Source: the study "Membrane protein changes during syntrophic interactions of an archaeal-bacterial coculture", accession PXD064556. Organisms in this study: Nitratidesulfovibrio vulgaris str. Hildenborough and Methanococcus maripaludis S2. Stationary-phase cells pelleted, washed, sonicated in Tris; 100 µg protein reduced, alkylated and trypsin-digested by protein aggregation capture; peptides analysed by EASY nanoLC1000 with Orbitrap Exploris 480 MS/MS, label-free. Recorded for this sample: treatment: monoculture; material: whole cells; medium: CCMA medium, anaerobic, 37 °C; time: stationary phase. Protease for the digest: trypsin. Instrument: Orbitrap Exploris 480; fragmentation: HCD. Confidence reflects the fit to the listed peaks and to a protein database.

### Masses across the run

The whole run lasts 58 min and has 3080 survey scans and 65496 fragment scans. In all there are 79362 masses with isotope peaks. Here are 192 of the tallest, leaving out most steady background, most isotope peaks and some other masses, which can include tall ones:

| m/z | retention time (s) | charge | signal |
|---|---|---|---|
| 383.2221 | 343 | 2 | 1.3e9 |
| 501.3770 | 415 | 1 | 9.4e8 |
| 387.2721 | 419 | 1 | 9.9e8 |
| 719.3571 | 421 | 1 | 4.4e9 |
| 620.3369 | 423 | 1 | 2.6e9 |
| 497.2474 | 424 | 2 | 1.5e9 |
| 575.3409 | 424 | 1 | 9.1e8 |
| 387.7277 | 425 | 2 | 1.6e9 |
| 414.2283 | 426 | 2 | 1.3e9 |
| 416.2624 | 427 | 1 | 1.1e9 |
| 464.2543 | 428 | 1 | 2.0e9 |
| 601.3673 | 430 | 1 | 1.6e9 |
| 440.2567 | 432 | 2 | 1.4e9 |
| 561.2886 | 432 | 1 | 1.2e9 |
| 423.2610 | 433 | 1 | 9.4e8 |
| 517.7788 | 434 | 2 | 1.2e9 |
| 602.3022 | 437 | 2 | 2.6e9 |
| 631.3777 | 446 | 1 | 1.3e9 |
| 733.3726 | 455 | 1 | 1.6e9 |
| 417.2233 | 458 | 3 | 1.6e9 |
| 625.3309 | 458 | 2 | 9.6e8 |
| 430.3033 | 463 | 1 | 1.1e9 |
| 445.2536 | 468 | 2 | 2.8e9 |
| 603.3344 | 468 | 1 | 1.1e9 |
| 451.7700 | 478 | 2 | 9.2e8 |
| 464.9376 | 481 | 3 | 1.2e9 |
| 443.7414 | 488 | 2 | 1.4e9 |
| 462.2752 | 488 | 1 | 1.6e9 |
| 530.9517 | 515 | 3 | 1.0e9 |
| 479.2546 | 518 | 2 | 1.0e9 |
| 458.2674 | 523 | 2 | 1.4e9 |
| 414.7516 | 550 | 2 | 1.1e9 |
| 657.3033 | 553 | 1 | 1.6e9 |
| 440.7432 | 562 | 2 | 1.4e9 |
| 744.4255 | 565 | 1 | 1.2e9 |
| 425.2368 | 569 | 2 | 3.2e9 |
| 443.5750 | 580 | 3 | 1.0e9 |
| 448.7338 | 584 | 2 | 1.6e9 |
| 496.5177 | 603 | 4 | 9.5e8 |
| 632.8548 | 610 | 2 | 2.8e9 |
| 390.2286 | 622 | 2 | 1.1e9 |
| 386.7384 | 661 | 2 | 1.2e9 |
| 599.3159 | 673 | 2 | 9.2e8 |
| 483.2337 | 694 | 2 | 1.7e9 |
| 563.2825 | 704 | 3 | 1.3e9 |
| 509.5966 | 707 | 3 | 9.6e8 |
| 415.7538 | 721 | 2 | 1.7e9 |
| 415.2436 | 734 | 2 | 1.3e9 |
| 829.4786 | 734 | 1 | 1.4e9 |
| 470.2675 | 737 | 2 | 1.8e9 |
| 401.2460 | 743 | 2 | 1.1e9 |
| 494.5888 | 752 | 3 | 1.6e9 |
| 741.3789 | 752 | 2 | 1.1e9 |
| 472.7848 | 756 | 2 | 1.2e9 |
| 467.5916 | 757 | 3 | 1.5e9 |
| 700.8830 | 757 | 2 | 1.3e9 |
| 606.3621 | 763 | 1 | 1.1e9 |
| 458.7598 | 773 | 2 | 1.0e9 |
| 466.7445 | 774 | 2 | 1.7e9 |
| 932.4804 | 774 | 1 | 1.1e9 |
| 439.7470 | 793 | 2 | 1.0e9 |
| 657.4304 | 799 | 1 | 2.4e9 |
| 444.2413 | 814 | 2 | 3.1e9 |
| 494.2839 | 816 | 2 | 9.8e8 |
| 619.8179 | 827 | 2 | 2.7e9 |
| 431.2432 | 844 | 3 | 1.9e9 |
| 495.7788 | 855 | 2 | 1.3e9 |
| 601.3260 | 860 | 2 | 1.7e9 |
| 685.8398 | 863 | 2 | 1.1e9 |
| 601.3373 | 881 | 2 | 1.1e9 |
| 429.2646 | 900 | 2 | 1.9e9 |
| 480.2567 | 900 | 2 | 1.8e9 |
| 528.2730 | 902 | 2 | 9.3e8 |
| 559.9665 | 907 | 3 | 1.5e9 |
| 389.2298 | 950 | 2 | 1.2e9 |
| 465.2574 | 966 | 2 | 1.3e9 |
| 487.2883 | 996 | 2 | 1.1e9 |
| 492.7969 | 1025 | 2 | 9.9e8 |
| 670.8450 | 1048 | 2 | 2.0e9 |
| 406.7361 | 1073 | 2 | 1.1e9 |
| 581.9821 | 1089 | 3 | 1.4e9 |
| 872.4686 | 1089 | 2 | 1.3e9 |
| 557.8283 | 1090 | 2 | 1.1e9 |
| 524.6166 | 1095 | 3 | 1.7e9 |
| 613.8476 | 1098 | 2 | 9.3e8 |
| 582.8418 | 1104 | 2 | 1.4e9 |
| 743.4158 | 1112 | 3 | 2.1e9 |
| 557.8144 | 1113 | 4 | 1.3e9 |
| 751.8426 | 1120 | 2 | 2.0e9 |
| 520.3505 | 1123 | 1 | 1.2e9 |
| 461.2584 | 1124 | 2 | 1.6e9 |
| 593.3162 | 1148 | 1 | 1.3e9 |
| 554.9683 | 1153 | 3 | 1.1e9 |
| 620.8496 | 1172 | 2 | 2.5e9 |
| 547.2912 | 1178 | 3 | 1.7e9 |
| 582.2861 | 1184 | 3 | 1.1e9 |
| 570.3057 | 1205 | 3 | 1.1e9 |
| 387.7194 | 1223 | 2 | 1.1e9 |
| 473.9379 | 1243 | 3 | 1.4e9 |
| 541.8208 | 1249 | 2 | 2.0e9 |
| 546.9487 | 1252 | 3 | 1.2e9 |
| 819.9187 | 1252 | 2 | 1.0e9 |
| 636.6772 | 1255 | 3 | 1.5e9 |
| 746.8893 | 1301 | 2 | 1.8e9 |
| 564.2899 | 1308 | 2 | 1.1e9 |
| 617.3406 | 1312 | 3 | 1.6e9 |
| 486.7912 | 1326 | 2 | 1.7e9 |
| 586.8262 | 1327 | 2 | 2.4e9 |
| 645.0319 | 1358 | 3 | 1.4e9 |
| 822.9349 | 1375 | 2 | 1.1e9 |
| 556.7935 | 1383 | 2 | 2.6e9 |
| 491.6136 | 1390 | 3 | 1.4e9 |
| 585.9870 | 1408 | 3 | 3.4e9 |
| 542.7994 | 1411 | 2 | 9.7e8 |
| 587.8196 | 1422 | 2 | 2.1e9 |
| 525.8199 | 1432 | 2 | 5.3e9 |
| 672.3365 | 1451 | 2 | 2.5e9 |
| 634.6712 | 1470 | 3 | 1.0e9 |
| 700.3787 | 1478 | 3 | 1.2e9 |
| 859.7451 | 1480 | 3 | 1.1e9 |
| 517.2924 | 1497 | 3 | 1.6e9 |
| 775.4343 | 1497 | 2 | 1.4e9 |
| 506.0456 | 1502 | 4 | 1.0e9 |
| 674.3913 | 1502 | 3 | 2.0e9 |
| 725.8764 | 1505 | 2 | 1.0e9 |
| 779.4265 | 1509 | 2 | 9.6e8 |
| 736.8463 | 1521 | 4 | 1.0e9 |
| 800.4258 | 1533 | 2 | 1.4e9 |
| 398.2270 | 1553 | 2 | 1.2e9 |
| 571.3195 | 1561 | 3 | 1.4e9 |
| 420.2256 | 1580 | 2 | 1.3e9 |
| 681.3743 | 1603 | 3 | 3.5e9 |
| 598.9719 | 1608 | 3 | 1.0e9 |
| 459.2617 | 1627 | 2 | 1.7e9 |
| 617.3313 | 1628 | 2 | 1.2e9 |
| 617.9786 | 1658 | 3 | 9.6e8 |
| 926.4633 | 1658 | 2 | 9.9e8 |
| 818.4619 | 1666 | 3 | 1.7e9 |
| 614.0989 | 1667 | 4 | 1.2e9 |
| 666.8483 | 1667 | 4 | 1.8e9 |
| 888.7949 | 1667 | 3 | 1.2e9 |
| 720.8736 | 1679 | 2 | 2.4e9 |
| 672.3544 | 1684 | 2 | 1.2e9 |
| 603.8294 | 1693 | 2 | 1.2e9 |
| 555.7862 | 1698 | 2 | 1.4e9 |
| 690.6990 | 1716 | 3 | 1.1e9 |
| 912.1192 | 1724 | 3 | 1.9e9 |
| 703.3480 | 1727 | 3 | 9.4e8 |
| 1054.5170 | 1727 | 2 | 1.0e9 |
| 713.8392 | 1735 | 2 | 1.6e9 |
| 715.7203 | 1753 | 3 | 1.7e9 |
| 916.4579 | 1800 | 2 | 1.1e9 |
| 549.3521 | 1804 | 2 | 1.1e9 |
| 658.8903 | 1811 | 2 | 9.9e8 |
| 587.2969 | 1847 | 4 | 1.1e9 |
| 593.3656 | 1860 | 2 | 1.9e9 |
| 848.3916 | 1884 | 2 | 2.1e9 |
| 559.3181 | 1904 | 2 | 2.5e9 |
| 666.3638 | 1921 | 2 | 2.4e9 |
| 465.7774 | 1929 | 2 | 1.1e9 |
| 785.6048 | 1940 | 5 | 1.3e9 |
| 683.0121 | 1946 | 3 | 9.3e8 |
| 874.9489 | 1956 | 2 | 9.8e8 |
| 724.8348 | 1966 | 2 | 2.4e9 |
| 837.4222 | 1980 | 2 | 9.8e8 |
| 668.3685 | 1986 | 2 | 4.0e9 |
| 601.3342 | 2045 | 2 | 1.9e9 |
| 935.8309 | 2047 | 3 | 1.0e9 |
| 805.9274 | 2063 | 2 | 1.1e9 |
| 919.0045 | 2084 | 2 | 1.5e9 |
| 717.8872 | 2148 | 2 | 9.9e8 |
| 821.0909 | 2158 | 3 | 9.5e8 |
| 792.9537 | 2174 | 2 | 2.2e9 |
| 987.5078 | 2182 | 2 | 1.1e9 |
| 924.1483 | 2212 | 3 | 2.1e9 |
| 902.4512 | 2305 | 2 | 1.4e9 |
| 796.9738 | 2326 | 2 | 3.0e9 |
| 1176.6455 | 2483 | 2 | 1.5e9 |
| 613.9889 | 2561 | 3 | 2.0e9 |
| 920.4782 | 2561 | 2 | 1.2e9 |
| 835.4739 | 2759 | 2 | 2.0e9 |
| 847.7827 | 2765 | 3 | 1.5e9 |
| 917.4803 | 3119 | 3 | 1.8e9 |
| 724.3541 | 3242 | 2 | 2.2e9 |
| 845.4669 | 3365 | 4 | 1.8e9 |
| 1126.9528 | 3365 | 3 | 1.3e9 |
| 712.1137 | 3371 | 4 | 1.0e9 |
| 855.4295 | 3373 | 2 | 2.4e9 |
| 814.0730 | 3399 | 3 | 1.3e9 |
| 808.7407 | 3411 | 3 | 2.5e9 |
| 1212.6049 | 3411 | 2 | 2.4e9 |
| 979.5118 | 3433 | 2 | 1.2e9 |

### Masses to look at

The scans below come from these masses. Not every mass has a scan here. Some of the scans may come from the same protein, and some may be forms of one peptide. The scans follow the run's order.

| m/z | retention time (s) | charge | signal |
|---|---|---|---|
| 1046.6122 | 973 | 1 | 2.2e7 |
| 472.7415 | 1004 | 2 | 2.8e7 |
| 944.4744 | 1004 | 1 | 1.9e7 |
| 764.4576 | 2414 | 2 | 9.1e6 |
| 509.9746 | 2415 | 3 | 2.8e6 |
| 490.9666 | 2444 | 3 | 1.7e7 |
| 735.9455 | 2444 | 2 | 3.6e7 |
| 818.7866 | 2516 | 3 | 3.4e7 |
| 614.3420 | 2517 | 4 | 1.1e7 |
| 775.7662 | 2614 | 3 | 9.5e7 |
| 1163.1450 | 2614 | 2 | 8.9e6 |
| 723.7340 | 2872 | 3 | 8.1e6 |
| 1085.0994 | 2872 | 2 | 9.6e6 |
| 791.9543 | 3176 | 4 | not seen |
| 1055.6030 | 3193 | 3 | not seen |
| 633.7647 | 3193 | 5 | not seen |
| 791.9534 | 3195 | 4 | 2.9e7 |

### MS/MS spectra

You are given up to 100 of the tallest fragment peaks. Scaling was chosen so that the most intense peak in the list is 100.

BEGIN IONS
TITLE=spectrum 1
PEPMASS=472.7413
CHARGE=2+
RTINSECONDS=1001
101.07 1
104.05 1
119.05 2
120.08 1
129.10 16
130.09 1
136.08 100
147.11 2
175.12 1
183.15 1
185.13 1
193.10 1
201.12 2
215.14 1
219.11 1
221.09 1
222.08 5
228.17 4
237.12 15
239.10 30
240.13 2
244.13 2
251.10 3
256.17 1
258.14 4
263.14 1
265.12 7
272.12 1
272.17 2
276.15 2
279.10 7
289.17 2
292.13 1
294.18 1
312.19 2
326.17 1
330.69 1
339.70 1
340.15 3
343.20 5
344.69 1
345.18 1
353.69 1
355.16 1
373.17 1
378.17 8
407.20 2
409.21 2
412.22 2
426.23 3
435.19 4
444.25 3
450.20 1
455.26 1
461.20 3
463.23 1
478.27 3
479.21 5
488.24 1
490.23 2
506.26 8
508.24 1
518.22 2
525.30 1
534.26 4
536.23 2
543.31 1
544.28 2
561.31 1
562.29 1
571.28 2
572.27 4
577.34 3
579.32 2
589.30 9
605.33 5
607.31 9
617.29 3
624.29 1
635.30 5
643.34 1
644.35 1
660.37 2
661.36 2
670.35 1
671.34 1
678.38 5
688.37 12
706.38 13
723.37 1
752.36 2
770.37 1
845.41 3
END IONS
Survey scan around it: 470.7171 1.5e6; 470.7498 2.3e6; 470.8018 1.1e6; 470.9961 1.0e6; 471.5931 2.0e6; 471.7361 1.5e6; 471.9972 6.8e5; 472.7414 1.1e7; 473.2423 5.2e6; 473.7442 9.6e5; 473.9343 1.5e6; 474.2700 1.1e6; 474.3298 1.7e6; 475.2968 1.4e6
Candidates:
- VKDYVTYG	98%
Protein: Large ribosomal subunit protein uL30 (rpl30, Q6LXD2)
Annotated peaks:
- imm Y, 136.08
- y2, 239.10
- int. TY-CO, 237.12
- b6, 706.38
- b6-H2O, 688.37
- b4, 506.26
- int. DYV, 378.17
- int. DY, 279.10
- int. TY, 265.12
- b5, 605.33
- int. DYVT, 479.21
- b3, 343.20
- a6, 678.38
- b2, 228.17
- a5, 577.34
- y7, 845.41
- y3, 340.15
- a4, 478.27
- int. DY-CO, 251.10
- int. KDY, 407.20
- int. VT, 201.12
- int. KD, 244.13
- b3-NH3, 326.17
- b6²⁺, 353.69
- y2-H2O, 221.09
- int. YV, 263.14
- b6-NH3²⁺, 345.18
- b6-H2O²⁺, 344.69

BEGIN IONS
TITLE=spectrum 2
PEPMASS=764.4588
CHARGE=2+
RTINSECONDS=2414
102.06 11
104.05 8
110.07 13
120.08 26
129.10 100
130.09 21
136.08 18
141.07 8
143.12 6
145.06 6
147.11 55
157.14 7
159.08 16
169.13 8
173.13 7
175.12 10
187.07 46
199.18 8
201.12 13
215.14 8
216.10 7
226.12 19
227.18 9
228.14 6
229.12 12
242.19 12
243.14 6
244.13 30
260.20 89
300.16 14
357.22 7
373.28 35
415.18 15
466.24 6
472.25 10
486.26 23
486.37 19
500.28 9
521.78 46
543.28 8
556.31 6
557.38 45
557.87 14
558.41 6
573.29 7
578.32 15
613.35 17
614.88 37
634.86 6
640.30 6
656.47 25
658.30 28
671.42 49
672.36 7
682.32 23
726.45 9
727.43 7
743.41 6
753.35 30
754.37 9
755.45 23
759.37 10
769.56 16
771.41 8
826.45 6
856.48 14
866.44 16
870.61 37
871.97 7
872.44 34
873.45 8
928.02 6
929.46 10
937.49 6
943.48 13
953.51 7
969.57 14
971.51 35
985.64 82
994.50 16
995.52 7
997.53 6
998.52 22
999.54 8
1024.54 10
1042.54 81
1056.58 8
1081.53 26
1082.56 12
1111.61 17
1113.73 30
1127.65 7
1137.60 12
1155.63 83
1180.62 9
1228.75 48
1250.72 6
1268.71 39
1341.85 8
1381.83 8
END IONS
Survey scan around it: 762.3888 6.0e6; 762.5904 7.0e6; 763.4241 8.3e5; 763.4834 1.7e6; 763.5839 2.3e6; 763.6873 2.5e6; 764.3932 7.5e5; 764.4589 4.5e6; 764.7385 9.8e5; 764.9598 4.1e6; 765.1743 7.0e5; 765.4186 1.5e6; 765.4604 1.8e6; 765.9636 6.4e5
Candidates:
- GEIDKDTLVALILK	99%
Protein: Large ribosomal subunit protein uL30 (rpl30, Q6LXD2)
Annotated peaks:
- y1-H2O, 129.10
- y2, 260.20
- b11, 1155.63
- y9, 985.64
- b10, 1042.54
- y1, 147.11
- y12²⁺, 671.42
- y11, 1228.75
- b2, 187.07
- b10²⁺, 521.78
- b12, 1268.71
- y8, 870.61
- y11²⁺, 614.88
- y3, 373.28
- b9, 971.51
- b8, 872.44
- y10, 1113.73
- int. DK, 244.13
- b6, 658.30
- y6, 656.47
- b9²⁺, 486.26
- parent-H2O²⁺, 755.45
- y1-NH3, 130.09
- y4, 486.37
- a2, 159.08
- y7, 769.56
- b11²⁺, 578.32
- b4, 415.18
- b3, 300.16
- int. ID-CO, 201.12
- int. ID, 229.12
- y2-H2O, 242.19
- imm E, 102.06
- b10-H2O, 1024.54
- int. LI, 227.18
- b5, 543.28
- y12, 1341.85
- int. LI-CO, 199.18
- int. TL, 215.14
- b9-H2O, 953.51
- y13-NH3²⁺, 727.43
- b12²⁺, 634.86
- b6-H2O, 640.30

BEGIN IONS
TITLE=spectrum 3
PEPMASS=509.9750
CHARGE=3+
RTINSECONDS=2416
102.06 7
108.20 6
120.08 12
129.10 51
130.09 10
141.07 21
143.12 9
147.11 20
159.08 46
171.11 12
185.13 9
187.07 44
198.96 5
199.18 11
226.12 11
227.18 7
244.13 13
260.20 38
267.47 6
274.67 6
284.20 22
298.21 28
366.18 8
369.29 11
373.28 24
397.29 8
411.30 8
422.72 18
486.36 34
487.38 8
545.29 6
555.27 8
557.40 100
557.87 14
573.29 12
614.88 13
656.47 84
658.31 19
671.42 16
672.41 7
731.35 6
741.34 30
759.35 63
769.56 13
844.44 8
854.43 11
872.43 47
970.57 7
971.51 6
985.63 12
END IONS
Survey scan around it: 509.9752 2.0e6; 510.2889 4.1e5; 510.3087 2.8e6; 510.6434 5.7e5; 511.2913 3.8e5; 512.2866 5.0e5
Same neutral mass as scan 2, at another charge and at about the same time. Recurring here: that scan's y2, y3, y4, y6, y7, y9, y11²⁺ and y12²⁺.
Candidates:
- GEIDKDTLVALILK	99%
Protein: Large ribosomal subunit protein uL30 (rpl30, Q6LXD2)
Annotated peaks:
- y5, 557.40
- y6, 656.47
- b7, 759.35
- y1-H2O, 129.10
- b8, 872.43
- a2, 159.08
- b2, 187.07
- y2, 260.20
- y4, 486.36
- b7-H2O, 741.34
- int. ALI, 298.21
- y3, 373.28
- int. LVA, 284.20
- y1, 147.11
- b6, 658.31
- y12²⁺, 671.42
- y11²⁺, 614.88
- y7, 769.56
- int. DK, 244.13
- y9, 985.63
- int. VA, 171.11
- b8-H2O, 854.43
- int. LI-CO, 199.18
- y1-NH3, 130.09
- int. AL, 185.13
- int. VA-CO, 143.12
- a8, 844.44
- int. ALIL, 411.30
- int. LI, 227.18
- imm E, 102.06
- b9, 971.51

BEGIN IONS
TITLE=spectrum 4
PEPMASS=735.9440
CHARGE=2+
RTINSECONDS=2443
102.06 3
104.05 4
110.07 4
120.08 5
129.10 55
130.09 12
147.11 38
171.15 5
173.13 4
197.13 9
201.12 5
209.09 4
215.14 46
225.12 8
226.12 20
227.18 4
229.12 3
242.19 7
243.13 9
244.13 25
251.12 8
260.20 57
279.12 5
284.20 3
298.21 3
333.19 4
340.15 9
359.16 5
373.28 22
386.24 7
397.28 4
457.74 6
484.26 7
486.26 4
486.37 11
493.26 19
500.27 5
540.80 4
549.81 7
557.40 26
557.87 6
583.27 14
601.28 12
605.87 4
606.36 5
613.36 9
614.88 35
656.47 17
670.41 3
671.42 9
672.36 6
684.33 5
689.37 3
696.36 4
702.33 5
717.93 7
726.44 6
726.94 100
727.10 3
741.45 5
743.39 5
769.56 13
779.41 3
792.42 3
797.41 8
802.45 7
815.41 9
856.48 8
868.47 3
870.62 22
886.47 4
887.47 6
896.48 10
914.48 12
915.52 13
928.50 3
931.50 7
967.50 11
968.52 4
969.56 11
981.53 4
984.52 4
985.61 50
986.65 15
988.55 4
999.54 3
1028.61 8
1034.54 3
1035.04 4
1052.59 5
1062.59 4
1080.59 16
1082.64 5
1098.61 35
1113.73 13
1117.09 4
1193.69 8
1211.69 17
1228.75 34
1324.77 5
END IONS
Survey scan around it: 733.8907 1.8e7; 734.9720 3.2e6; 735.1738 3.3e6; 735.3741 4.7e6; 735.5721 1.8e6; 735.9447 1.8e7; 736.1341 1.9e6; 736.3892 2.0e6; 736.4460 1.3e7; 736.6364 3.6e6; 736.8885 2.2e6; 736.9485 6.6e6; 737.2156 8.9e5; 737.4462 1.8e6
Against scan 2, the neutral mass is about 57.03 Da lighter. The peaks in common include that scan's y3, y4, y6, y7, y10, y11, y11²⁺ and y12²⁺. Moved by the same mass: scan 2's b3 to 243.13 (b2 here), b5 to 486.26 (b4 here), b6 to 601.28 (b5 here), b8 to 815.41 (b7 here), b9 to 914.48 (b8 here).
Candidates:
- EIDKDTLVALILK	99%
Protein: Large ribosomal subunit protein uL30 (rpl30, Q6LXD2)
Annotated peaks:
- parent-H2O²⁺, 726.94
- y2, 260.20
- y1-H2O, 129.10
- a2, 215.14
- y1, 147.11
- b10, 1098.61
- y11²⁺, 614.88
- y11, 1228.75
- int. DK, 244.13
- y3, 373.28
- b9²⁺, 493.26
- b11, 1211.69
- y6, 656.47
- b10-H2O, 1080.59
- b5-H2O, 583.27
- y7, 769.56
- y10, 1113.73
- b5, 601.28
- b8, 914.48
- y1-NH3, 130.09
- y4, 486.37
- b8-H2O, 896.48
- y12²⁺, 671.42
- b3-H2O, 340.15
- b7, 815.41
- b2, 243.13
- b7-H2O, 797.41
- b2-H2O, 225.12
- b11-H2O, 1193.69
- b10²⁺, 549.81
- y2-H2O, 242.19
- b9-H2O²⁺, 484.26
- b8²⁺, 457.74
- int. DKD, 359.16
- y11-NH3²⁺, 606.36
- b6-H2O, 684.33
- int. ID-CO, 201.12
- b12, 1324.77
- b6, 702.33
- y11-H2O²⁺, 605.87
- b4, 486.26
- b10-H2O²⁺, 540.80
- int. LI, 227.18
- int. LVAL, 397.28
- int. ALI, 298.21
- a1, 102.06
- int. LVA, 284.20
- int. ID, 229.12

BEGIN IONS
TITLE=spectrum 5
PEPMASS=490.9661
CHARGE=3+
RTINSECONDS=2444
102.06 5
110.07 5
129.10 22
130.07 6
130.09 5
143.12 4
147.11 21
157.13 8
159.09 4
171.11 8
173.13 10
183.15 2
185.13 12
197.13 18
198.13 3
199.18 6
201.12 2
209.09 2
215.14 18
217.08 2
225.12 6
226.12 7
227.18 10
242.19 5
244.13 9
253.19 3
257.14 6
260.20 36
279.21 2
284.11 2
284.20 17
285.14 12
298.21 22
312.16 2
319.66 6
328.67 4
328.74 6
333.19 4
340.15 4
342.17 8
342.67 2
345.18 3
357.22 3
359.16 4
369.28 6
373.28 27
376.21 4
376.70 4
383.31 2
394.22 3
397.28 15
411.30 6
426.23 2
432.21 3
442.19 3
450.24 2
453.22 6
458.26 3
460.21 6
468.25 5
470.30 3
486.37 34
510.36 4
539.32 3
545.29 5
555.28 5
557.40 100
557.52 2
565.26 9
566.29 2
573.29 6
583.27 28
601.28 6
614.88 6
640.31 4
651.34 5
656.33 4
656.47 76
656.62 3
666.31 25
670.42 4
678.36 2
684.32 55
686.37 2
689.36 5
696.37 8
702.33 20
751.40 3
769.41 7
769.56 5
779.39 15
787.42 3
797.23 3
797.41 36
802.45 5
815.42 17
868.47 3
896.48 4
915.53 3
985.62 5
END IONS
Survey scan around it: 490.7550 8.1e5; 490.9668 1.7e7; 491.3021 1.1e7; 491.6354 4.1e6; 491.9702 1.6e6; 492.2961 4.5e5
Same neutral mass as scan 4, in a different charge state and at about the same time. The peaks in common include that scan's b7, y1, y2, y3, y4, y6, y7 and y11²⁺.
Candidates:
- EIDKDTLVALILK	99%
Protein: Large ribosomal subunit protein uL30 (rpl30, Q6LXD2)
Annotated peaks:
- y5, 557.40
- y6, 656.47
- b6-H2O, 684.32
- y2, 260.20
- b7-H2O, 797.41
- y4, 486.37
- b5-H2O, 583.27
- y3, 373.28
- int. ALI, 298.21
- y1-H2O, 129.10
- y1, 147.11
- b6, 702.33
- a2, 215.14
- int. LVA, 284.20
- b7, 815.42
- int. LVAL, 397.28
- int. AL, 185.13
- int. LI, 227.18
- int. DK, 244.13
- int. VA, 171.11
- int. AL-CO, 157.13
- b2-H2O, 225.12
- a5, 573.29
- y11²⁺, 614.88
- int. ALIL, 411.30
- y6²⁺, 328.74
- b5, 601.28
- int. LI-CO, 199.18
- int. DKDT, 460.21
- y2-H2O, 242.19
- y1-NH3, 130.09
- y9, 985.62
- a1, 102.06
- y7, 769.56
- b4-H2O, 468.25
- int. VA-CO, 143.12
- b8-H2O, 896.48
- int. DKD, 359.16
- b3-H2O, 340.15
- a7, 787.42
- int. KDTL, 458.26
- int. IDK, 357.22
- b6-H2O²⁺, 342.67
- y5²⁺, 279.21
- int. DT, 217.08

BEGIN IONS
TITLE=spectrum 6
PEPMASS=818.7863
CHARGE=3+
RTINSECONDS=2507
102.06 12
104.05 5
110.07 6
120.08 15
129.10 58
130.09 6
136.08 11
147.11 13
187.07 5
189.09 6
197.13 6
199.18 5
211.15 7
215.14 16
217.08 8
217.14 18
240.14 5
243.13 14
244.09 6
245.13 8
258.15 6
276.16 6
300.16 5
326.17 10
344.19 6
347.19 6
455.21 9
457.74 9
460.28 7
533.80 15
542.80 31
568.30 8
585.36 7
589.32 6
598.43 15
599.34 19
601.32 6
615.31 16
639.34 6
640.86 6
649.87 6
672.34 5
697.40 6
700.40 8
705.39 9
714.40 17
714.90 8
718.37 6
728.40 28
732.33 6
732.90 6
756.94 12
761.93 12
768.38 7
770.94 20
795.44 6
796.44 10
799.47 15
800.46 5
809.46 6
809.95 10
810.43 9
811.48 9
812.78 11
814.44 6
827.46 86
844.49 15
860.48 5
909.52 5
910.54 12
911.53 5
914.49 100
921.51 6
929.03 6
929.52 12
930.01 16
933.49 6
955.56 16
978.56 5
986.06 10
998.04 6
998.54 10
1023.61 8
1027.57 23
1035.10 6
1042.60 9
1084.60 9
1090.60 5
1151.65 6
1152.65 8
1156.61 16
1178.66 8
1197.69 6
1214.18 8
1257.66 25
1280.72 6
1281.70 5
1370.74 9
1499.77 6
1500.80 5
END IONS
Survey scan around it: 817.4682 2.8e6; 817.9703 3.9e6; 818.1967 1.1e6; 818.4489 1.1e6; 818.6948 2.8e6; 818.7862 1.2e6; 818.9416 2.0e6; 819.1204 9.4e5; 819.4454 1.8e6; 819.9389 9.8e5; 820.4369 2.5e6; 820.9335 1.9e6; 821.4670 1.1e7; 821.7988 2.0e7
Candidates:
- RLSEELVKELTELPVEELAEK	99%
Protein: Large ribosomal subunit protein uL30 (rpl30, Q6LXD2)
Annotated peaks:
- y8, 914.49
- b7, 827.46
- y1-H2O, 129.10
- b9²⁺, 542.80
- b6, 728.40
- y11, 1257.66
- y9, 1027.57
- b13²⁺, 770.94
- b10²⁺, 599.34
- b5, 615.31
- int. LT, 215.14
- y10, 1156.61
- b8, 955.56
- a7, 799.47
- b9-H2O²⁺, 533.80
- int. EL, 243.13
- y1, 147.11
- b13-H2O²⁺, 761.93
- imm E, 102.06
- parent-H2O³⁺, 812.78
- int. PVE, 326.17
- b17²⁺ M+1, 998.54
- int. PVEE, 455.21
- y12, 1370.74
- b9, 1084.60
- b7-NH3, 810.43
- y8²⁺, 457.74
- b12-H2O²⁺, 705.39
- a6, 700.40
- int. PVEEL, 568.30
- int. SE, 217.08
- y4, 460.28
- int. LP, 211.15
- y14²⁺, 814.44
- y13, 1499.77
- y2, 276.16
- int. PV, 197.13
- b11-H2O²⁺, 640.86
- b10, 1197.69
- b7-H2O, 809.46
- y3, 347.19
- y5, 589.32
- b17²⁺, 998.04
- int. SE-CO, 189.09
- b11-H2O, 1280.72
- b11²⁺, 649.87
- y2-H2O, 258.15
- int. PVEELA, 639.34
- y6, 718.37
- int. ELT, 344.19
- y1-NH3, 130.09
- b15-NH3²⁺, 860.48
- y16-H2O²⁺, 911.53
- b11-NH3, 1281.70

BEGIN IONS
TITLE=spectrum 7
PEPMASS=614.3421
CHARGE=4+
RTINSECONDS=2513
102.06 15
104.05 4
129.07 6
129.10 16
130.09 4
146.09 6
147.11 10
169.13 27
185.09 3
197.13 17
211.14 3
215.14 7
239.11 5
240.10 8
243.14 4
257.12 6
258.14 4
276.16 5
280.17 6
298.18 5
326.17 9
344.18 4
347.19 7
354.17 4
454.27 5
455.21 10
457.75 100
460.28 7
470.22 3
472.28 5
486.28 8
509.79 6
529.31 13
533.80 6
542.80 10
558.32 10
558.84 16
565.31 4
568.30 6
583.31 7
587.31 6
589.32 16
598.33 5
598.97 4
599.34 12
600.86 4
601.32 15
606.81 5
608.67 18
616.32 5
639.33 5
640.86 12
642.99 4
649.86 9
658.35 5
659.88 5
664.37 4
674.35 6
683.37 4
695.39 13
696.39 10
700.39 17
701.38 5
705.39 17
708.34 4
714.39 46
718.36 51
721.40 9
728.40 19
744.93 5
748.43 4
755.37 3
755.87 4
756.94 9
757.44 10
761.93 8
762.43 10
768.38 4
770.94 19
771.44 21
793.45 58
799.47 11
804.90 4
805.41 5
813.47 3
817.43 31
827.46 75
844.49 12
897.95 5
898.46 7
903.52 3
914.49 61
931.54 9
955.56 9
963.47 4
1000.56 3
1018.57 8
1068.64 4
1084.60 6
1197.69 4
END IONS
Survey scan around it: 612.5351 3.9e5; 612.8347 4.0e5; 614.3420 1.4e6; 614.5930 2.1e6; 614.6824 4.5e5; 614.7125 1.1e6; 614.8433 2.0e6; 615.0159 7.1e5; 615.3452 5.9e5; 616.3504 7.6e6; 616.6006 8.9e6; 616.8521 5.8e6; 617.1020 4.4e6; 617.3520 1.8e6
The same neutral mass as scan 6, at another charge and at about the same time. The peaks in common include scan 6's y1, y2, y3, y4, y5, y6, y8 and y8²⁺.
Candidates:
- RLSEELVKELTELPVEELAEK	99%
Protein: Large ribosomal subunit protein uL30 (rpl30, Q6LXD2)
Annotated peaks:
- y8²⁺, 457.75
- b7, 827.46
- y8, 914.49
- y6, 718.36
- b12²⁺, 714.39
- y7, 817.43
- int. PV-CO, 169.13
- b13²⁺ M+1, 771.44
- b6, 728.40
- b13²⁺, 770.94
- b12-H2O²⁺, 705.39
- int. PV, 197.13
- y1-H2O, 129.10
- y5, 589.32
- imm E, 102.06
- b10²⁺, 599.34
- b11-H2O²⁺, 640.86
- a7, 799.47
- y1, 147.11
- int. PVEE, 455.21
- b9²⁺, 542.80
- b13-NH3²⁺, 762.43
- b8, 955.56
- int. PVE, 326.17
- b13-H2O²⁺, 761.93
- y4, 460.28
- y3, 347.19
- int. LT, 215.14
- b9-H2O²⁺, 533.80
- b9, 1084.60
- int. PVEEL, 568.30
- int. KELT, 472.28
- y2, 276.16
- int. PVEELA, 639.33
- b10, 1197.69
- int. ELT, 344.18
- y2-H2O, 258.14
- int. EL, 243.14
- y1-NH3, 130.09
- int. LP, 211.14

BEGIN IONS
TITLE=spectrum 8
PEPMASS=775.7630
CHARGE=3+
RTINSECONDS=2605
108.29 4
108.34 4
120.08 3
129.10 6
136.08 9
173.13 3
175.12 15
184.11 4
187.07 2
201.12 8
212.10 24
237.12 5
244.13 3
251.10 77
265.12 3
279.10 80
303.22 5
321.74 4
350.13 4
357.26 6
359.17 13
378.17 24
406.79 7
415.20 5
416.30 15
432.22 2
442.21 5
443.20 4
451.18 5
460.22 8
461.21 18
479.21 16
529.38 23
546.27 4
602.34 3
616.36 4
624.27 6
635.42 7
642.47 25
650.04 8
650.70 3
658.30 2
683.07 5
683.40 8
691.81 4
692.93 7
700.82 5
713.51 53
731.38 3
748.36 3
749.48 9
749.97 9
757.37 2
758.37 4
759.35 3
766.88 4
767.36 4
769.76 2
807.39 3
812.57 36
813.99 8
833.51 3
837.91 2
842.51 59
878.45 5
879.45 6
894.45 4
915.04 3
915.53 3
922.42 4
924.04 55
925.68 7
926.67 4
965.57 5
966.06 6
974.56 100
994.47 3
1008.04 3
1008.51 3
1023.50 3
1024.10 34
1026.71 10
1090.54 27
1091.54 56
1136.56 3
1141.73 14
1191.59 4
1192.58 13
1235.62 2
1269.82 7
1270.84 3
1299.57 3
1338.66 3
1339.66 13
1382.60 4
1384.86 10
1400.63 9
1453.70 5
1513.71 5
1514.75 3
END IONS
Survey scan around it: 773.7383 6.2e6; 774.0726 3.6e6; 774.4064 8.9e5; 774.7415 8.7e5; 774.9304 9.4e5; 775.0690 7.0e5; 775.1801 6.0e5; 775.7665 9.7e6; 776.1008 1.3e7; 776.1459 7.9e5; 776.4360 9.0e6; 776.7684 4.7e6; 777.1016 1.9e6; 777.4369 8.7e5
Candidates:
- DYVTYGEIDKDTLVALILKR	99%
Protein: Large ribosomal subunit protein uL30 (rpl30, Q6LXD2)
Annotated peaks:
- y17²⁺, 974.56
- b2, 279.10
- a2, 251.10
- y15²⁺, 842.51
- y16²⁺, 924.04
- y6, 713.51
- y7, 812.57
- y18²⁺, 1024.10
- y5, 642.47
- b3, 378.17
- y4, 529.38
- b4-H2O, 461.21
- b4, 479.21
- y1, 175.12
- y3, 416.30
- y10, 1141.73
- y9, 1026.71
- y12, 1384.86
- y13²⁺, 749.48
- imm Y, 136.08
- b12, 1400.63
- y18³⁺ M+1, 683.40
- y14²⁺, 813.99
- int. VT, 201.12
- y17³⁺, 650.04
- y12²⁺, 692.93
- y11²⁺, 635.42
- y11, 1269.82
- y7²⁺, 406.79
- y6²⁺, 357.26
- y17-NH3²⁺, 966.06
- b5-H2O, 624.27
- int. TYGE, 451.18
- int. TY-CO, 237.12
- y17-H2O²⁺, 965.57
- y18³⁺, 683.07
- y2, 303.22
- b13, 1513.71
- b12²⁺, 700.82
- b12-H2O, 1382.60
- b12-H2O²⁺, 691.81
- y5²⁺, 321.74
- y15-H2O²⁺, 833.51
- b13-H2O²⁺, 748.36
- int. TY, 265.12
- y16-NH3²⁺, 915.53
- int. VT-CO, 173.13
- b11, 1299.57
- int. DK, 244.13
- y16-H2O²⁺, 915.04
- b13²⁺, 757.37
- int. GE, 187.07
- parent-H2O³⁺, 769.76

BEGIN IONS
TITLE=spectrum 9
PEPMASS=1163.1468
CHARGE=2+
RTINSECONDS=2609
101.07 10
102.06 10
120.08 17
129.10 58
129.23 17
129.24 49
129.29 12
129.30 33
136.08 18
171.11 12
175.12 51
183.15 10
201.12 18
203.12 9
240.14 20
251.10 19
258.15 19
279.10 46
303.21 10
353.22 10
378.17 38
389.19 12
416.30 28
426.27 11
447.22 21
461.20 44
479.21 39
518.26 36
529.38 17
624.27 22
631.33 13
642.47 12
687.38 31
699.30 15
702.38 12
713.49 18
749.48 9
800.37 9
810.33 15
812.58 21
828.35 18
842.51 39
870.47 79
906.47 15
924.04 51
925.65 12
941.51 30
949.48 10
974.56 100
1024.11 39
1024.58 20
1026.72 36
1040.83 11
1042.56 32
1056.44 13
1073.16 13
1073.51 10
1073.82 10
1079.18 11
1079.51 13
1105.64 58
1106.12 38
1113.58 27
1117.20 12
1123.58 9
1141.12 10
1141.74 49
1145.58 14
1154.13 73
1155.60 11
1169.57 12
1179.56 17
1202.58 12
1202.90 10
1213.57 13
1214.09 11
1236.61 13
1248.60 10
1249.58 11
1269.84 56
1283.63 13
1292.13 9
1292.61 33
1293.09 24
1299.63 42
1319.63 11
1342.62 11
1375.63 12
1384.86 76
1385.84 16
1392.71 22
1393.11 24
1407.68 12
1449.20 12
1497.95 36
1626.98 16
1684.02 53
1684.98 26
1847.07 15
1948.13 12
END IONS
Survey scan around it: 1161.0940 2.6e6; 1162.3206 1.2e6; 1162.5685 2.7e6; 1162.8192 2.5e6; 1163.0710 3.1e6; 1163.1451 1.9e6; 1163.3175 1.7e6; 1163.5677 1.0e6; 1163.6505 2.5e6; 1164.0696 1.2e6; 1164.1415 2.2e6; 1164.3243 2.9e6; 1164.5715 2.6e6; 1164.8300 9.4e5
The same neutral mass as scan 8, at another charge and at about the same time. The peaks in common include scan 8's y10, y11, y12, y13²⁺, y15²⁺, y16²⁺, y17²⁺ and y18²⁺.
Candidates:
- DYVTYGEIDKDTLVALILKR	99%
Protein: Large ribosomal subunit protein uL30 (rpl30, Q6LXD2)
Annotated peaks:
- y17²⁺, 974.56
- y12, 1384.86
- parent-H2O²⁺, 1154.13
- y19²⁺, 1105.64
- y11, 1269.84
- y15, 1684.02
- y1, 175.12
- y16²⁺, 924.04
- y10, 1141.74
- b2, 279.10
- b4-H2O, 461.20
- y15²⁺, 842.51
- b4, 479.21
- y18²⁺, 1024.11
- b3, 378.17
- y13, 1497.95
- y9, 1026.72
- y3, 416.30
- b5-H2O, 624.27
- y7, 812.58
- a2, 251.10
- imm Y, 136.08
- int. VT, 201.12
- y6, 713.49
- b7, 828.35
- y4, 529.38
- y14, 1626.98
- b6, 699.30
- b7-H2O, 810.33
- y16, 1847.07
- b9, 1056.44
- y17, 1948.13
- int. VA, 171.11
- y5, 642.47
- y8, 925.65
- y2, 303.21
- imm E, 102.06
- y13²⁺, 749.48

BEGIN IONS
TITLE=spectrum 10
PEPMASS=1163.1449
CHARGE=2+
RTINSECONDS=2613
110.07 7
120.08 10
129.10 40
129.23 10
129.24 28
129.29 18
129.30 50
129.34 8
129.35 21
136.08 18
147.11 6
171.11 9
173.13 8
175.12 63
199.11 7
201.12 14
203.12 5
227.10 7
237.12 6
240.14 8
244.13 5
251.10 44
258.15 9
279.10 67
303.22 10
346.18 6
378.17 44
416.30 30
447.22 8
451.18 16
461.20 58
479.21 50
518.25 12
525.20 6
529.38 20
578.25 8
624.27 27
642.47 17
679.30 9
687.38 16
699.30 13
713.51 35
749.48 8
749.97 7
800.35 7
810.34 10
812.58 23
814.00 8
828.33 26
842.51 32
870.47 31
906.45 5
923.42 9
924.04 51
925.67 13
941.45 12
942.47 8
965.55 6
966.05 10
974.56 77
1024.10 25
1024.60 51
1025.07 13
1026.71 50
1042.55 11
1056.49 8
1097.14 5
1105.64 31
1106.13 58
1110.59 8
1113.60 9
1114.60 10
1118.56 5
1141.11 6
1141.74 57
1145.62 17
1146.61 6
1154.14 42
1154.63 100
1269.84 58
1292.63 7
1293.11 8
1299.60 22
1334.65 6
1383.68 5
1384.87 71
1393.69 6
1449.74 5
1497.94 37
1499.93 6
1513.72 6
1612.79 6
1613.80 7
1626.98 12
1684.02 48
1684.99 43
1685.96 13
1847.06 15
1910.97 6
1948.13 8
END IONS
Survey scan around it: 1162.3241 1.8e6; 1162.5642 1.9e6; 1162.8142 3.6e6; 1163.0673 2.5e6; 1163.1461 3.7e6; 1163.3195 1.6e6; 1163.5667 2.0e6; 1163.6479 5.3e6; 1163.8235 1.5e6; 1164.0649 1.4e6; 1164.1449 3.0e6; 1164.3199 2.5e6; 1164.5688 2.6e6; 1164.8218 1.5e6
Same precursor as scan 9 and at about the same time. Recurring here: scan 9's y15, y15²⁺, y16, y16²⁺, y17, y17²⁺, y18²⁺ and y19²⁺.
Candidates:
- DYVTYGEIDKDTLVALILKR	99%
Protein: Large ribosomal subunit protein uL30 (rpl30, Q6LXD2)
Annotated peaks:
- parent-NH3²⁺, 1154.63
- y17²⁺, 974.56
- y12, 1384.87
- b2, 279.10
- y1, 175.12
- y19²⁺ M+1, 1106.13
- b4-H2O, 461.20
- y11, 1269.84
- y10, 1141.74
- y16²⁺, 924.04
- y18²⁺ M+1, 1024.60
- b4, 479.21
- y9, 1026.71
- y15, 1684.02
- b3, 378.17
- a2, 251.10
- parent-H2O²⁺, 1154.14
- y13, 1497.94
- y6, 713.51
- y15²⁺, 842.51
- y19²⁺, 1105.64
- y3, 416.30
- b5-H2O, 624.27
- b7, 828.33
- y18²⁺, 1024.10
- y7, 812.58
- y4, 529.38
- imm Y, 136.08
- y5, 642.47
- y16, 1847.06
- int. VT, 201.12
- b6, 699.30
- y8, 925.67
- y14, 1626.98
- y2, 303.22
- b7-H2O, 810.34
- y17-NH3²⁺, 966.05
- int. VA, 171.11
- b8-H2O, 923.42
- y17, 1948.13
- y14²⁺, 814.00
- y13²⁺, 749.48
- int. VT-CO, 173.13
- a7, 800.35
- b14 M+1, 1613.80
- y17-H2O²⁺, 965.55
- b14, 1612.79
- b13, 1513.72
- int. DK, 244.13

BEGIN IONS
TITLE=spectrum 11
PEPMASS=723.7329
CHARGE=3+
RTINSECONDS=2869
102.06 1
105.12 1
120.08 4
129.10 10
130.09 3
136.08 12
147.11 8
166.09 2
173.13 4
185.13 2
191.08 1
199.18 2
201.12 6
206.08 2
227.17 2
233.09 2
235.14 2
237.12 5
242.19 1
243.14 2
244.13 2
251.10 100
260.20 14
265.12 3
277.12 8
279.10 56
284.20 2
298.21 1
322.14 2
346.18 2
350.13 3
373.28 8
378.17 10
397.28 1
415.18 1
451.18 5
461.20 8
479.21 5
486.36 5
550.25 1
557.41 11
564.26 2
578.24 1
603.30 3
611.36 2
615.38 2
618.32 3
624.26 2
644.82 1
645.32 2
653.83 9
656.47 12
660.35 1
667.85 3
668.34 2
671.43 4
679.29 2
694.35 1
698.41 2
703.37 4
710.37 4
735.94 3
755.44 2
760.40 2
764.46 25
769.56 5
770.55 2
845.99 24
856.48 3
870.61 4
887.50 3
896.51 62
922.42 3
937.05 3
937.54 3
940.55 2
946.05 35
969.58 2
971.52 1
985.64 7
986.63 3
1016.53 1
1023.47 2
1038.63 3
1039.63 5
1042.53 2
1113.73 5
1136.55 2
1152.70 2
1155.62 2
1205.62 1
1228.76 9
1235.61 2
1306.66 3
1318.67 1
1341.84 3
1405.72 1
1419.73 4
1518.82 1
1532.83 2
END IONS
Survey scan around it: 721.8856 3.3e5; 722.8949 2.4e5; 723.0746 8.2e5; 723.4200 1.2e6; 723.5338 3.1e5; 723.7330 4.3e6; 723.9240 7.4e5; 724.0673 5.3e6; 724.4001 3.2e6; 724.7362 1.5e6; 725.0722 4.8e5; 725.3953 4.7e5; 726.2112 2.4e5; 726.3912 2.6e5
Compared with scan 8, this peptide measures about 156.09 Da lighter. The peaks in common include that scan's b2, b3 and b4. Moved by the same mass: that scan's y5 to 486.36 (y4 here), y6 to 557.41 (y5 here), y7 to 656.47 (y6 here), y10 to 985.64 (y9 here), y11 to 1113.73 (y10 here).
Candidates:
- DYVTYGEIDKDTLVALILK	99%
Protein: Large ribosomal subunit protein uL30 (rpl30, Q6LXD2)
Annotated peaks:
- a2, 251.10
- y16²⁺, 896.51
- b2, 279.10
- y17²⁺, 946.05
- y14²⁺, 764.46
- y15²⁺, 845.99
- y2, 260.20
- imm Y, 136.08
- y6, 656.47
- y5, 557.41
- b3, 378.17
- y1-H2O, 129.10
- y11, 1228.76
- y1, 147.11
- y3, 373.28
- b4-H2O, 461.20
- y9, 985.64
- int. VT, 201.12
- int. TY-CO, 237.12
- b4, 479.21
- y7, 769.56
- y4, 486.36
- y10, 1113.73
- int. VT-CO, 173.13
- y12²⁺, 671.43
- y16-H2O²⁺, 887.50
- int. TY, 265.12
- y13²⁺, 735.94
- y12, 1341.84
- y17-NH3²⁺, 937.54
- y1-NH3, 130.09
- y17-H2O²⁺, 937.05
- int. EI, 243.14
- int. LI-CO, 199.18
- b5-H2O, 624.26
- int. TYG, 322.14
- y14-H2O²⁺, 755.44
- int. LVA, 284.20
- int. AL, 185.13
- int. DK, 244.13
- int. LI, 227.17
- y2-H2O, 242.19
- imm E, 102.06
- int. LVAL, 397.28
- int. ALI, 298.21
- int. GEID, 415.18

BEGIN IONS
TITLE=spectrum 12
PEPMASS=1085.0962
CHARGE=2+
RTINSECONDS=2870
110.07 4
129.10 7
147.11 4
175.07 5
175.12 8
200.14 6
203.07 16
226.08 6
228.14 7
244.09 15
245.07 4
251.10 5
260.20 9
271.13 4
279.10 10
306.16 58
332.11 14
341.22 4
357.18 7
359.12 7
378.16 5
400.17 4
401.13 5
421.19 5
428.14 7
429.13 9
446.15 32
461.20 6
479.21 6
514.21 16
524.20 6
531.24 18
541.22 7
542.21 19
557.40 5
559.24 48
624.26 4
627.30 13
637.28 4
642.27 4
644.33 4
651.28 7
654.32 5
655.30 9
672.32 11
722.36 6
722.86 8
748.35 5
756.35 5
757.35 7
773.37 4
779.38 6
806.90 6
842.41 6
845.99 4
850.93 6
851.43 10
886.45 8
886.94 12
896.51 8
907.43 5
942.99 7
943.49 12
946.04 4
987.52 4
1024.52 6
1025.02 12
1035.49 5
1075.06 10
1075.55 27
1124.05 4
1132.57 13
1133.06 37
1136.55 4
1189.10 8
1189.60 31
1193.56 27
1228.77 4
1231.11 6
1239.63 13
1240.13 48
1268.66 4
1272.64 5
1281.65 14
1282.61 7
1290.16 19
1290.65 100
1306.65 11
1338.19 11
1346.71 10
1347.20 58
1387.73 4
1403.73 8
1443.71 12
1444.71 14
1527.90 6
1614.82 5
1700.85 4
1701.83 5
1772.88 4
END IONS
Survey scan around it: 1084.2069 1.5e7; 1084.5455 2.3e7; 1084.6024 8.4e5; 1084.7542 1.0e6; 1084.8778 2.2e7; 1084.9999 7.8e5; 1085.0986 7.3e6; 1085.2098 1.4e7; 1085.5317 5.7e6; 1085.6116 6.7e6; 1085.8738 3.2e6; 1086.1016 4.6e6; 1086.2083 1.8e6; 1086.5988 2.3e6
Same neutral mass as scan 11, at another charge and at about the same time. Recurring here: scan 11's b3, b4, y1, y2, y5, y15²⁺, y16²⁺ and y17²⁺.
Candidates:
- DYVTYGEIDKDTLVALILK	90%
Protein: Large ribosomal subunit protein uL30 (rpl30, Q6LXD2)
Annotated peaks:
- b2, 279.10
- y2, 260.20
- y16²⁺, 896.51
- y1-H2O, 129.10
- b13²⁺, 757.35
- y14, 1527.90
- b14²⁺, 806.90
- b4, 479.21
- b4-H2O, 461.20
- b15²⁺, 842.41
- a2, 251.10
- y5, 557.40
- b13-H2O²⁺, 748.35
- b3, 378.16
- y1, 147.11
- b5-H2O, 624.26
- y15²⁺, 845.99
- b5, 642.27
- y17²⁺, 946.04
Probable co-eluting peptide: SDENLLTTLDTYLASGIHIGTQQKTEDMR (3+, m/z 1084.21): y1 175.12, b2 203.07, y2 306.16, b3 332.11, y3 421.19, b4 446.15, b5 559.24, y5 651.28, b6 672.32, b7 773.37, y6 779.38, y7 907.43, y8 1035.49, y9 1136.55, y10 1193.56, y11 1306.65, y12 1443.71, y15 1700.85

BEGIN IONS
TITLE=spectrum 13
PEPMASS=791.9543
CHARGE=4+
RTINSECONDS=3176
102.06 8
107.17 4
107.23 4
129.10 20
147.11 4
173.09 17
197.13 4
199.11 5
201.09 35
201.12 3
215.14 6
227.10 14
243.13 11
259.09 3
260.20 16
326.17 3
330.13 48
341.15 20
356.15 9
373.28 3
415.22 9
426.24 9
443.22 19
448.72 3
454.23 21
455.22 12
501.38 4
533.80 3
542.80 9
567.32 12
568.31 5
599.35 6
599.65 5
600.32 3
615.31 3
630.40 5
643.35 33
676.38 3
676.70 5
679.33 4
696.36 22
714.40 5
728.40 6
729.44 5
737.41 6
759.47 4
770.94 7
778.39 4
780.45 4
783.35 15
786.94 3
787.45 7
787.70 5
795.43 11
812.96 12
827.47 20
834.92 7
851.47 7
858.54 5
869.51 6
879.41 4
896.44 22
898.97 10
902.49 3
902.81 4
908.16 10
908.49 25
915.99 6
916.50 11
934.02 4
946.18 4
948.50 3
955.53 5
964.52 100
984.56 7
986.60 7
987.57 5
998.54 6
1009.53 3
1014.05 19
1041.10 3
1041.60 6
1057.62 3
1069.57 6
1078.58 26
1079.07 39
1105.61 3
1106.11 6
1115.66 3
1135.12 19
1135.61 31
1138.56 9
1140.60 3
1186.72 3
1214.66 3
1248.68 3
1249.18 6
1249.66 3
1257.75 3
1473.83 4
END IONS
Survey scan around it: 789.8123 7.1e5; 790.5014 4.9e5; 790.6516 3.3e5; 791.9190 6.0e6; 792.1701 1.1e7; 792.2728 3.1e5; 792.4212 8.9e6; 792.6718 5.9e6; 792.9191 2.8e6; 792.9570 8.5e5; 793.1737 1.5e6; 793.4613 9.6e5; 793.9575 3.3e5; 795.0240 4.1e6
Against scan 7, this peptide measures about 710.45 Da heavier. The peaks in common include that scan's b6, b7, b9²⁺, b10²⁺, b12²⁺, b13²⁺ and y1. Shifted by that mass, divided by the ion's charge: that scan's y2 to 986.60 (y9 here), y3 to 1057.62 (y10 here), y8²⁺ to 812.96 (y15²⁺ here).
Candidates:
- RLSEELVKELTELPVEELAEKVIAGEIK	90%
Protein: Large ribosomal subunit protein uL30 (rpl30, Q6LXD2)
Annotated peaks:
- y1-H2O, 129.10
- b7, 827.47
- y2, 260.20
- y15²⁺, 812.96
- b9²⁺, 542.80
- imm E, 102.06
- y18²⁺, 984.56
- b13²⁺, 770.94
- parent-H2O⁴⁺, 787.45
- y9, 986.60
- b6, 728.40
- y20³⁺, 737.41
- y20²⁺ M+1, 1106.11
- y19²⁺ M+1, 1041.60
- y16²⁺, 869.51
- b10²⁺, 599.35
- b12²⁺, 714.40
- y7, 729.44
- parent-NH3⁴⁺, 787.70
- y17²⁺, 934.02
- y1, 147.11
- y10, 1057.62
- b5, 615.31
- y19²⁺, 1041.10
- y20²⁺, 1105.61
- b9-H2O²⁺, 533.80

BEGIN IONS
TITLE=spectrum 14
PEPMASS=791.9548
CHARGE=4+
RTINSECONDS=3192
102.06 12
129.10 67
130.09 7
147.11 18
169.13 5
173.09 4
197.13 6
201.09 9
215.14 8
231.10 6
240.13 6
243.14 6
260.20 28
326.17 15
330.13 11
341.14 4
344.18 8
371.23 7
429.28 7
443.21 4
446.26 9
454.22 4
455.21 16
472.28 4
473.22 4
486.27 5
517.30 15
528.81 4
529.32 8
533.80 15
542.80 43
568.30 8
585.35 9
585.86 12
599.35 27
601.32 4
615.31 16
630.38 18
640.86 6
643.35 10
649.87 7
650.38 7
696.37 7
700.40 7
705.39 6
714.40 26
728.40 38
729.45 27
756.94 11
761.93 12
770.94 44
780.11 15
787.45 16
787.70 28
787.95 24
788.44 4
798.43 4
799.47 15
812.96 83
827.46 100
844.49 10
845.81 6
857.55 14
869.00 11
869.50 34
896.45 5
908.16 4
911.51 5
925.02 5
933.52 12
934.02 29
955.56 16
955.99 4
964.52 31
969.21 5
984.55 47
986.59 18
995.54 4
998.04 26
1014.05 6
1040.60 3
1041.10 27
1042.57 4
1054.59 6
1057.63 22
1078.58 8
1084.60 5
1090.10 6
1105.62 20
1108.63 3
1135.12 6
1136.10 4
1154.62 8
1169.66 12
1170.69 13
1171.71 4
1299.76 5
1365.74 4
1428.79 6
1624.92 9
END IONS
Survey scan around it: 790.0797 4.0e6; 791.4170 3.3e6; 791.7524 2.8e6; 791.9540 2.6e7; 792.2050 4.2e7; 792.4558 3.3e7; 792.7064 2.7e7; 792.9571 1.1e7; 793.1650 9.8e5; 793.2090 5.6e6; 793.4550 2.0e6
The same precursor as scan 13 and at about the same time. Recurring here: that scan's y9, y10, y15²⁺, y16²⁺, y17²⁺, y18²⁺, y19²⁺ and y20²⁺.
Candidates:
- RLSEELVKELTELPVEELAEKVIAGEIK	99%
Protein: Large ribosomal subunit protein uL30 (rpl30, Q6LXD2)
Annotated peaks:
- b7, 827.46
- y15²⁺, 812.96
- y1-H2O, 129.10
- y18²⁺, 984.55
- b13²⁺, 770.94
- b9²⁺, 542.80
- b6, 728.40
- y16²⁺, 869.50
- y17²⁺, 934.02
- y2, 260.20
- parent-NH3⁴⁺, 787.70
- y19²⁺, 1041.10
- b10²⁺, 599.35
- y7, 729.45
- b12²⁺, 714.40
- b17²⁺, 998.04
- parent-NH3⁴⁺ M+1, 787.95
- y10, 1057.63
- y20²⁺, 1105.62
- y9, 986.59
- y6, 630.38
- y1, 147.11
- b5, 615.31
- b8, 955.56
- int. PVEE, 455.21
- parent-H2O⁴⁺, 787.45
- y5, 517.30
- y21³⁺, 780.11
- a7, 799.47
- int. PVE, 326.17
- b9-H2O²⁺, 533.80
- y8, 857.55
- b13-H2O²⁺, 761.93
- y21²⁺, 1169.66
- y11²⁺, 585.86
- b16²⁺, 933.52
- imm E, 102.06
- b15²⁺, 869.00
- y4, 446.26
- int. AE, 201.09
- y15, 1624.92
- int. PVEEL, 568.30
- b20²⁺, 1154.62
- y10²⁺, 529.32
- int. LT, 215.14
- int. ELT, 344.18
- y8²⁺, 429.28
- y12²⁺, 650.38
- a6, 700.40
- b11²⁺, 649.87
- y1-NH3, 130.09
- y3-H2O, 371.23
- b22³⁺, 845.81
- b11-H2O²⁺, 640.86
- b12-H2O²⁺, 705.39
- int. EL, 243.14
- b19²⁺, 1090.10
- y13, 1428.79
- b18²⁺, 1054.59
- int. TE, 231.10
- int. PV, 197.13
- b4, 486.27
- y12, 1299.76
- b9, 1084.60
- b26³⁺, 969.21
- int. PV-CO, 169.13
- int. AE-CO, 173.09
- int. EELA, 443.21
- int. KELT, 472.28
- y10-NH3, 1040.60

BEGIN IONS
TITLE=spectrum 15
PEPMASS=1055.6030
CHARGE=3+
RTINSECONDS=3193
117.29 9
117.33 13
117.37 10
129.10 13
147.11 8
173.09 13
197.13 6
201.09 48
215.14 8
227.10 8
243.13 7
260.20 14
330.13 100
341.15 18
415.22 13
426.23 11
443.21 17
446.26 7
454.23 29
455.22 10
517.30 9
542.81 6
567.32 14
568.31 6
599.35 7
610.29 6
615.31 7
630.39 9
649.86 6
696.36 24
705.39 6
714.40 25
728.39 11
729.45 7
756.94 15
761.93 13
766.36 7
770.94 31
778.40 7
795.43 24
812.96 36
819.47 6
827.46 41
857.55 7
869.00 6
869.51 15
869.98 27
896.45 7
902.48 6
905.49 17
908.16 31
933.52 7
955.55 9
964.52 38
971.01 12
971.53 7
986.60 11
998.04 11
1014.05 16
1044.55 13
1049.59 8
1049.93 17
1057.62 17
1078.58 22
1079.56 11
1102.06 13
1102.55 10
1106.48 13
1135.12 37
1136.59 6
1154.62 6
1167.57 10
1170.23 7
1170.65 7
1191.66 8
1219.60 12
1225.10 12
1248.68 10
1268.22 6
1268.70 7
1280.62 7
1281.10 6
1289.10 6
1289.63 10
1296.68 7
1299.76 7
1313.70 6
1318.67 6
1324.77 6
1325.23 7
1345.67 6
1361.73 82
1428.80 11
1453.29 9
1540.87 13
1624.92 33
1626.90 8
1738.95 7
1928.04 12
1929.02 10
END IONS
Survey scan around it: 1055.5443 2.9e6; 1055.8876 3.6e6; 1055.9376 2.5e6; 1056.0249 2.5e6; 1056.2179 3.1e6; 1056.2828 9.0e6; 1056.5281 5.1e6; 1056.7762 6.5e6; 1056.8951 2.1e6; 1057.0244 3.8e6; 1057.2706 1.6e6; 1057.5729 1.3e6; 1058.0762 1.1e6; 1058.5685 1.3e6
Same neutral mass as scan 13, in a different charge state and at about the same time. Shared peaks include that scan's b13²⁺, y1, y2, y7, y9, y10, y15²⁺ and y16²⁺.
Candidates:
- RLSEELVKELTELPVEELAEKVIAGEIK	99%
Protein: Large ribosomal subunit protein uL30 (rpl30, Q6LXD2)
Annotated peaks:
- b7, 827.46
- y15²⁺, 812.96
- y15, 1624.92
- b13²⁺, 770.94
- b12²⁺, 714.40
- parent-NH3³⁺, 1049.93
- int. EELA, 443.21
- y10, 1057.62
- y16²⁺, 869.51
- y2, 260.20
- b13-H2O²⁺, 761.93
- y1-H2O, 129.10
- b13, 1540.87
- y9, 986.60
- b17²⁺, 998.04
- y13, 1428.80
- b6, 728.39
- b26²⁺, 1453.29
- y6, 630.39
- y5, 517.30
- b8, 955.55
- parent-H2O³⁺, 1049.59
- y1, 147.11
- y4, 446.26
- y7, 729.45
- b10²⁺, 599.35
- b16²⁺, 933.52
- y8, 857.55
- b5, 615.31
- y12, 1299.76
- b20²⁺, 1154.62
- b22²⁺, 1268.22
- b15²⁺, 869.00
- b9²⁺, 542.81
- b12-H2O²⁺, 705.39
- b14²⁺, 819.47
- b11²⁺, 649.86

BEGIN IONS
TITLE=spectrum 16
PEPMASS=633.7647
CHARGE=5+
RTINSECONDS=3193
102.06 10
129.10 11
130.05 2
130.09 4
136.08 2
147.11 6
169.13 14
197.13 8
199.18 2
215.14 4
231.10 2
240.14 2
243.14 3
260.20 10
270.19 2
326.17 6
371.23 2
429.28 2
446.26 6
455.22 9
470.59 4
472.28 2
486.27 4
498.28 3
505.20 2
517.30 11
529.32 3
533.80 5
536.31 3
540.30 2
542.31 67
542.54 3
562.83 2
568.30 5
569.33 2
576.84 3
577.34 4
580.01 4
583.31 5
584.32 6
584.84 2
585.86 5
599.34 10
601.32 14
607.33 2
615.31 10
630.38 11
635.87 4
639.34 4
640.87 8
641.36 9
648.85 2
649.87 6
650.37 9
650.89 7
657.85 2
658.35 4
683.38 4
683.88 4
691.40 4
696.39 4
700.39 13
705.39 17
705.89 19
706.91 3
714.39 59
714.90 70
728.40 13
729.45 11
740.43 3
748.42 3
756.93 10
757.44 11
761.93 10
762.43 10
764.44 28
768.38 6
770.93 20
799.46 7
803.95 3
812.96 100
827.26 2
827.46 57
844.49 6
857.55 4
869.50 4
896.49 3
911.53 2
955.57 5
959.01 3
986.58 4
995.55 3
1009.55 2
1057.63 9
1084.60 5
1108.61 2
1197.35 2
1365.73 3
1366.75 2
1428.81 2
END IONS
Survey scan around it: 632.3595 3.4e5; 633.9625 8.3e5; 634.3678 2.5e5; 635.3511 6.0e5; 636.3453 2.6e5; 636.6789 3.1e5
The same neutral mass as scan 15, in a different charge state and at about the same time. The peaks in common include scan 15's y6, y7, y8, y9, y10, y13, y15²⁺ and y16²⁺.
Candidates:
- RLSEELVKELTELPVEELAEKVIAGEIK	99%
Protein: Large ribosomal subunit protein uL30 (rpl30, Q6LXD2)
Annotated peaks:
- y15²⁺, 812.96
- y13²⁺, 714.90
- y15³⁺, 542.31
- b12²⁺, 714.39
- b7, 827.46
- y14²⁺, 764.44
- b13²⁺, 770.93
- y13-H2O²⁺, 705.89
- b12-H2O²⁺, 705.39
- int. PV-CO, 169.13
- b6, 728.40
- y6, 630.38
- y1-H2O, 129.10
- y5, 517.30
- y7, 729.45
- y2, 260.20
- b5, 615.31
- imm E, 102.06
- b13-NH3²⁺, 762.43
- b10²⁺, 599.34
- b13-H2O²⁺, 761.93
- y10, 1057.63
- y12²⁺, 650.37
- int. PVEE, 455.22
- b11-NH3²⁺, 641.36
- b11-H2O²⁺, 640.87
- int. PV, 197.13
- int. PVE, 326.17
- b11²⁺, 649.87
- y4, 446.26
- y1, 147.11
- int. PVEEL, 568.30
- y11²⁺, 585.86
- b9, 1084.60
- b8, 955.57
- b9-H2O²⁺, 533.80
- y8, 857.55
- int. PVEELA, 639.34
- b4, 486.27
- y16³⁺, 580.01
- y9, 986.58
- int. LT, 215.14
- y1-NH3, 130.09
- y11-NH3²⁺, 577.34
- y16²⁺, 869.50
- y15-H2O²⁺, 803.95
- int. EL, 243.14
- y10²⁺, 529.32
- int. TE, 231.10
- int. KELT, 472.28
- y13, 1428.81
- y8²⁺, 429.28
- b2, 270.19
- y3-H2O, 371.23

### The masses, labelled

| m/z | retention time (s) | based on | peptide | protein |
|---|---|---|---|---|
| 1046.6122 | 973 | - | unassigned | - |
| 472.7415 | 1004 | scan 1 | VKDYVTYG | rpl30 |
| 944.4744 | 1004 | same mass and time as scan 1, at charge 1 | VKDYVTYG | rpl30 |
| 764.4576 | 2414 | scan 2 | GEIDKDTLVALILK | rpl30 |
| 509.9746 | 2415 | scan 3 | GEIDKDTLVALILK | rpl30 |
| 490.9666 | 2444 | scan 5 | EIDKDTLVALILK | rpl30 |
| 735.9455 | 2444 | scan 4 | EIDKDTLVALILK | rpl30 |
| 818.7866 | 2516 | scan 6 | RLSEELVKELTELPVEELAEK | rpl30 |
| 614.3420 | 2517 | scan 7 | RLSEELVKELTELPVEELAEK | rpl30 |
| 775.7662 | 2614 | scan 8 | DYVTYGEIDKDTLVALILKR | rpl30 |
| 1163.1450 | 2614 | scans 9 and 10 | DYVTYGEIDKDTLVALILKR | rpl30 |
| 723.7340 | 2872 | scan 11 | DYVTYGEIDKDTLVALILK | rpl30 |
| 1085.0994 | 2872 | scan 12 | DYVTYGEIDKDTLVALILK | rpl30 |
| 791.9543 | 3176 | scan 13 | RLSEELVKELTELPVEELAEKVIAGEIK | rpl30 |
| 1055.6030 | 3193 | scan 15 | RLSEELVKELTELPVEELAEKVIAGEIK | rpl30 |
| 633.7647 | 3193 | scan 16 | RLSEELVKELTELPVEELAEKVIAGEIK | rpl30 |
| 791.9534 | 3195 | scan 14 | RLSEELVKELTELPVEELAEKVIAGEIK | rpl30 |

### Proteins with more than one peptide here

- Scans 1, 2, 3, 4, 5, 6, 7, 8, 9, 10, 11, 12, 13, 14, 15 and 16: 7 peptides of Large ribosomal subunit protein uL30 (rpl30, Q6LXD2). These scans cover residues 49-70 and 78-105 of its 154 residues.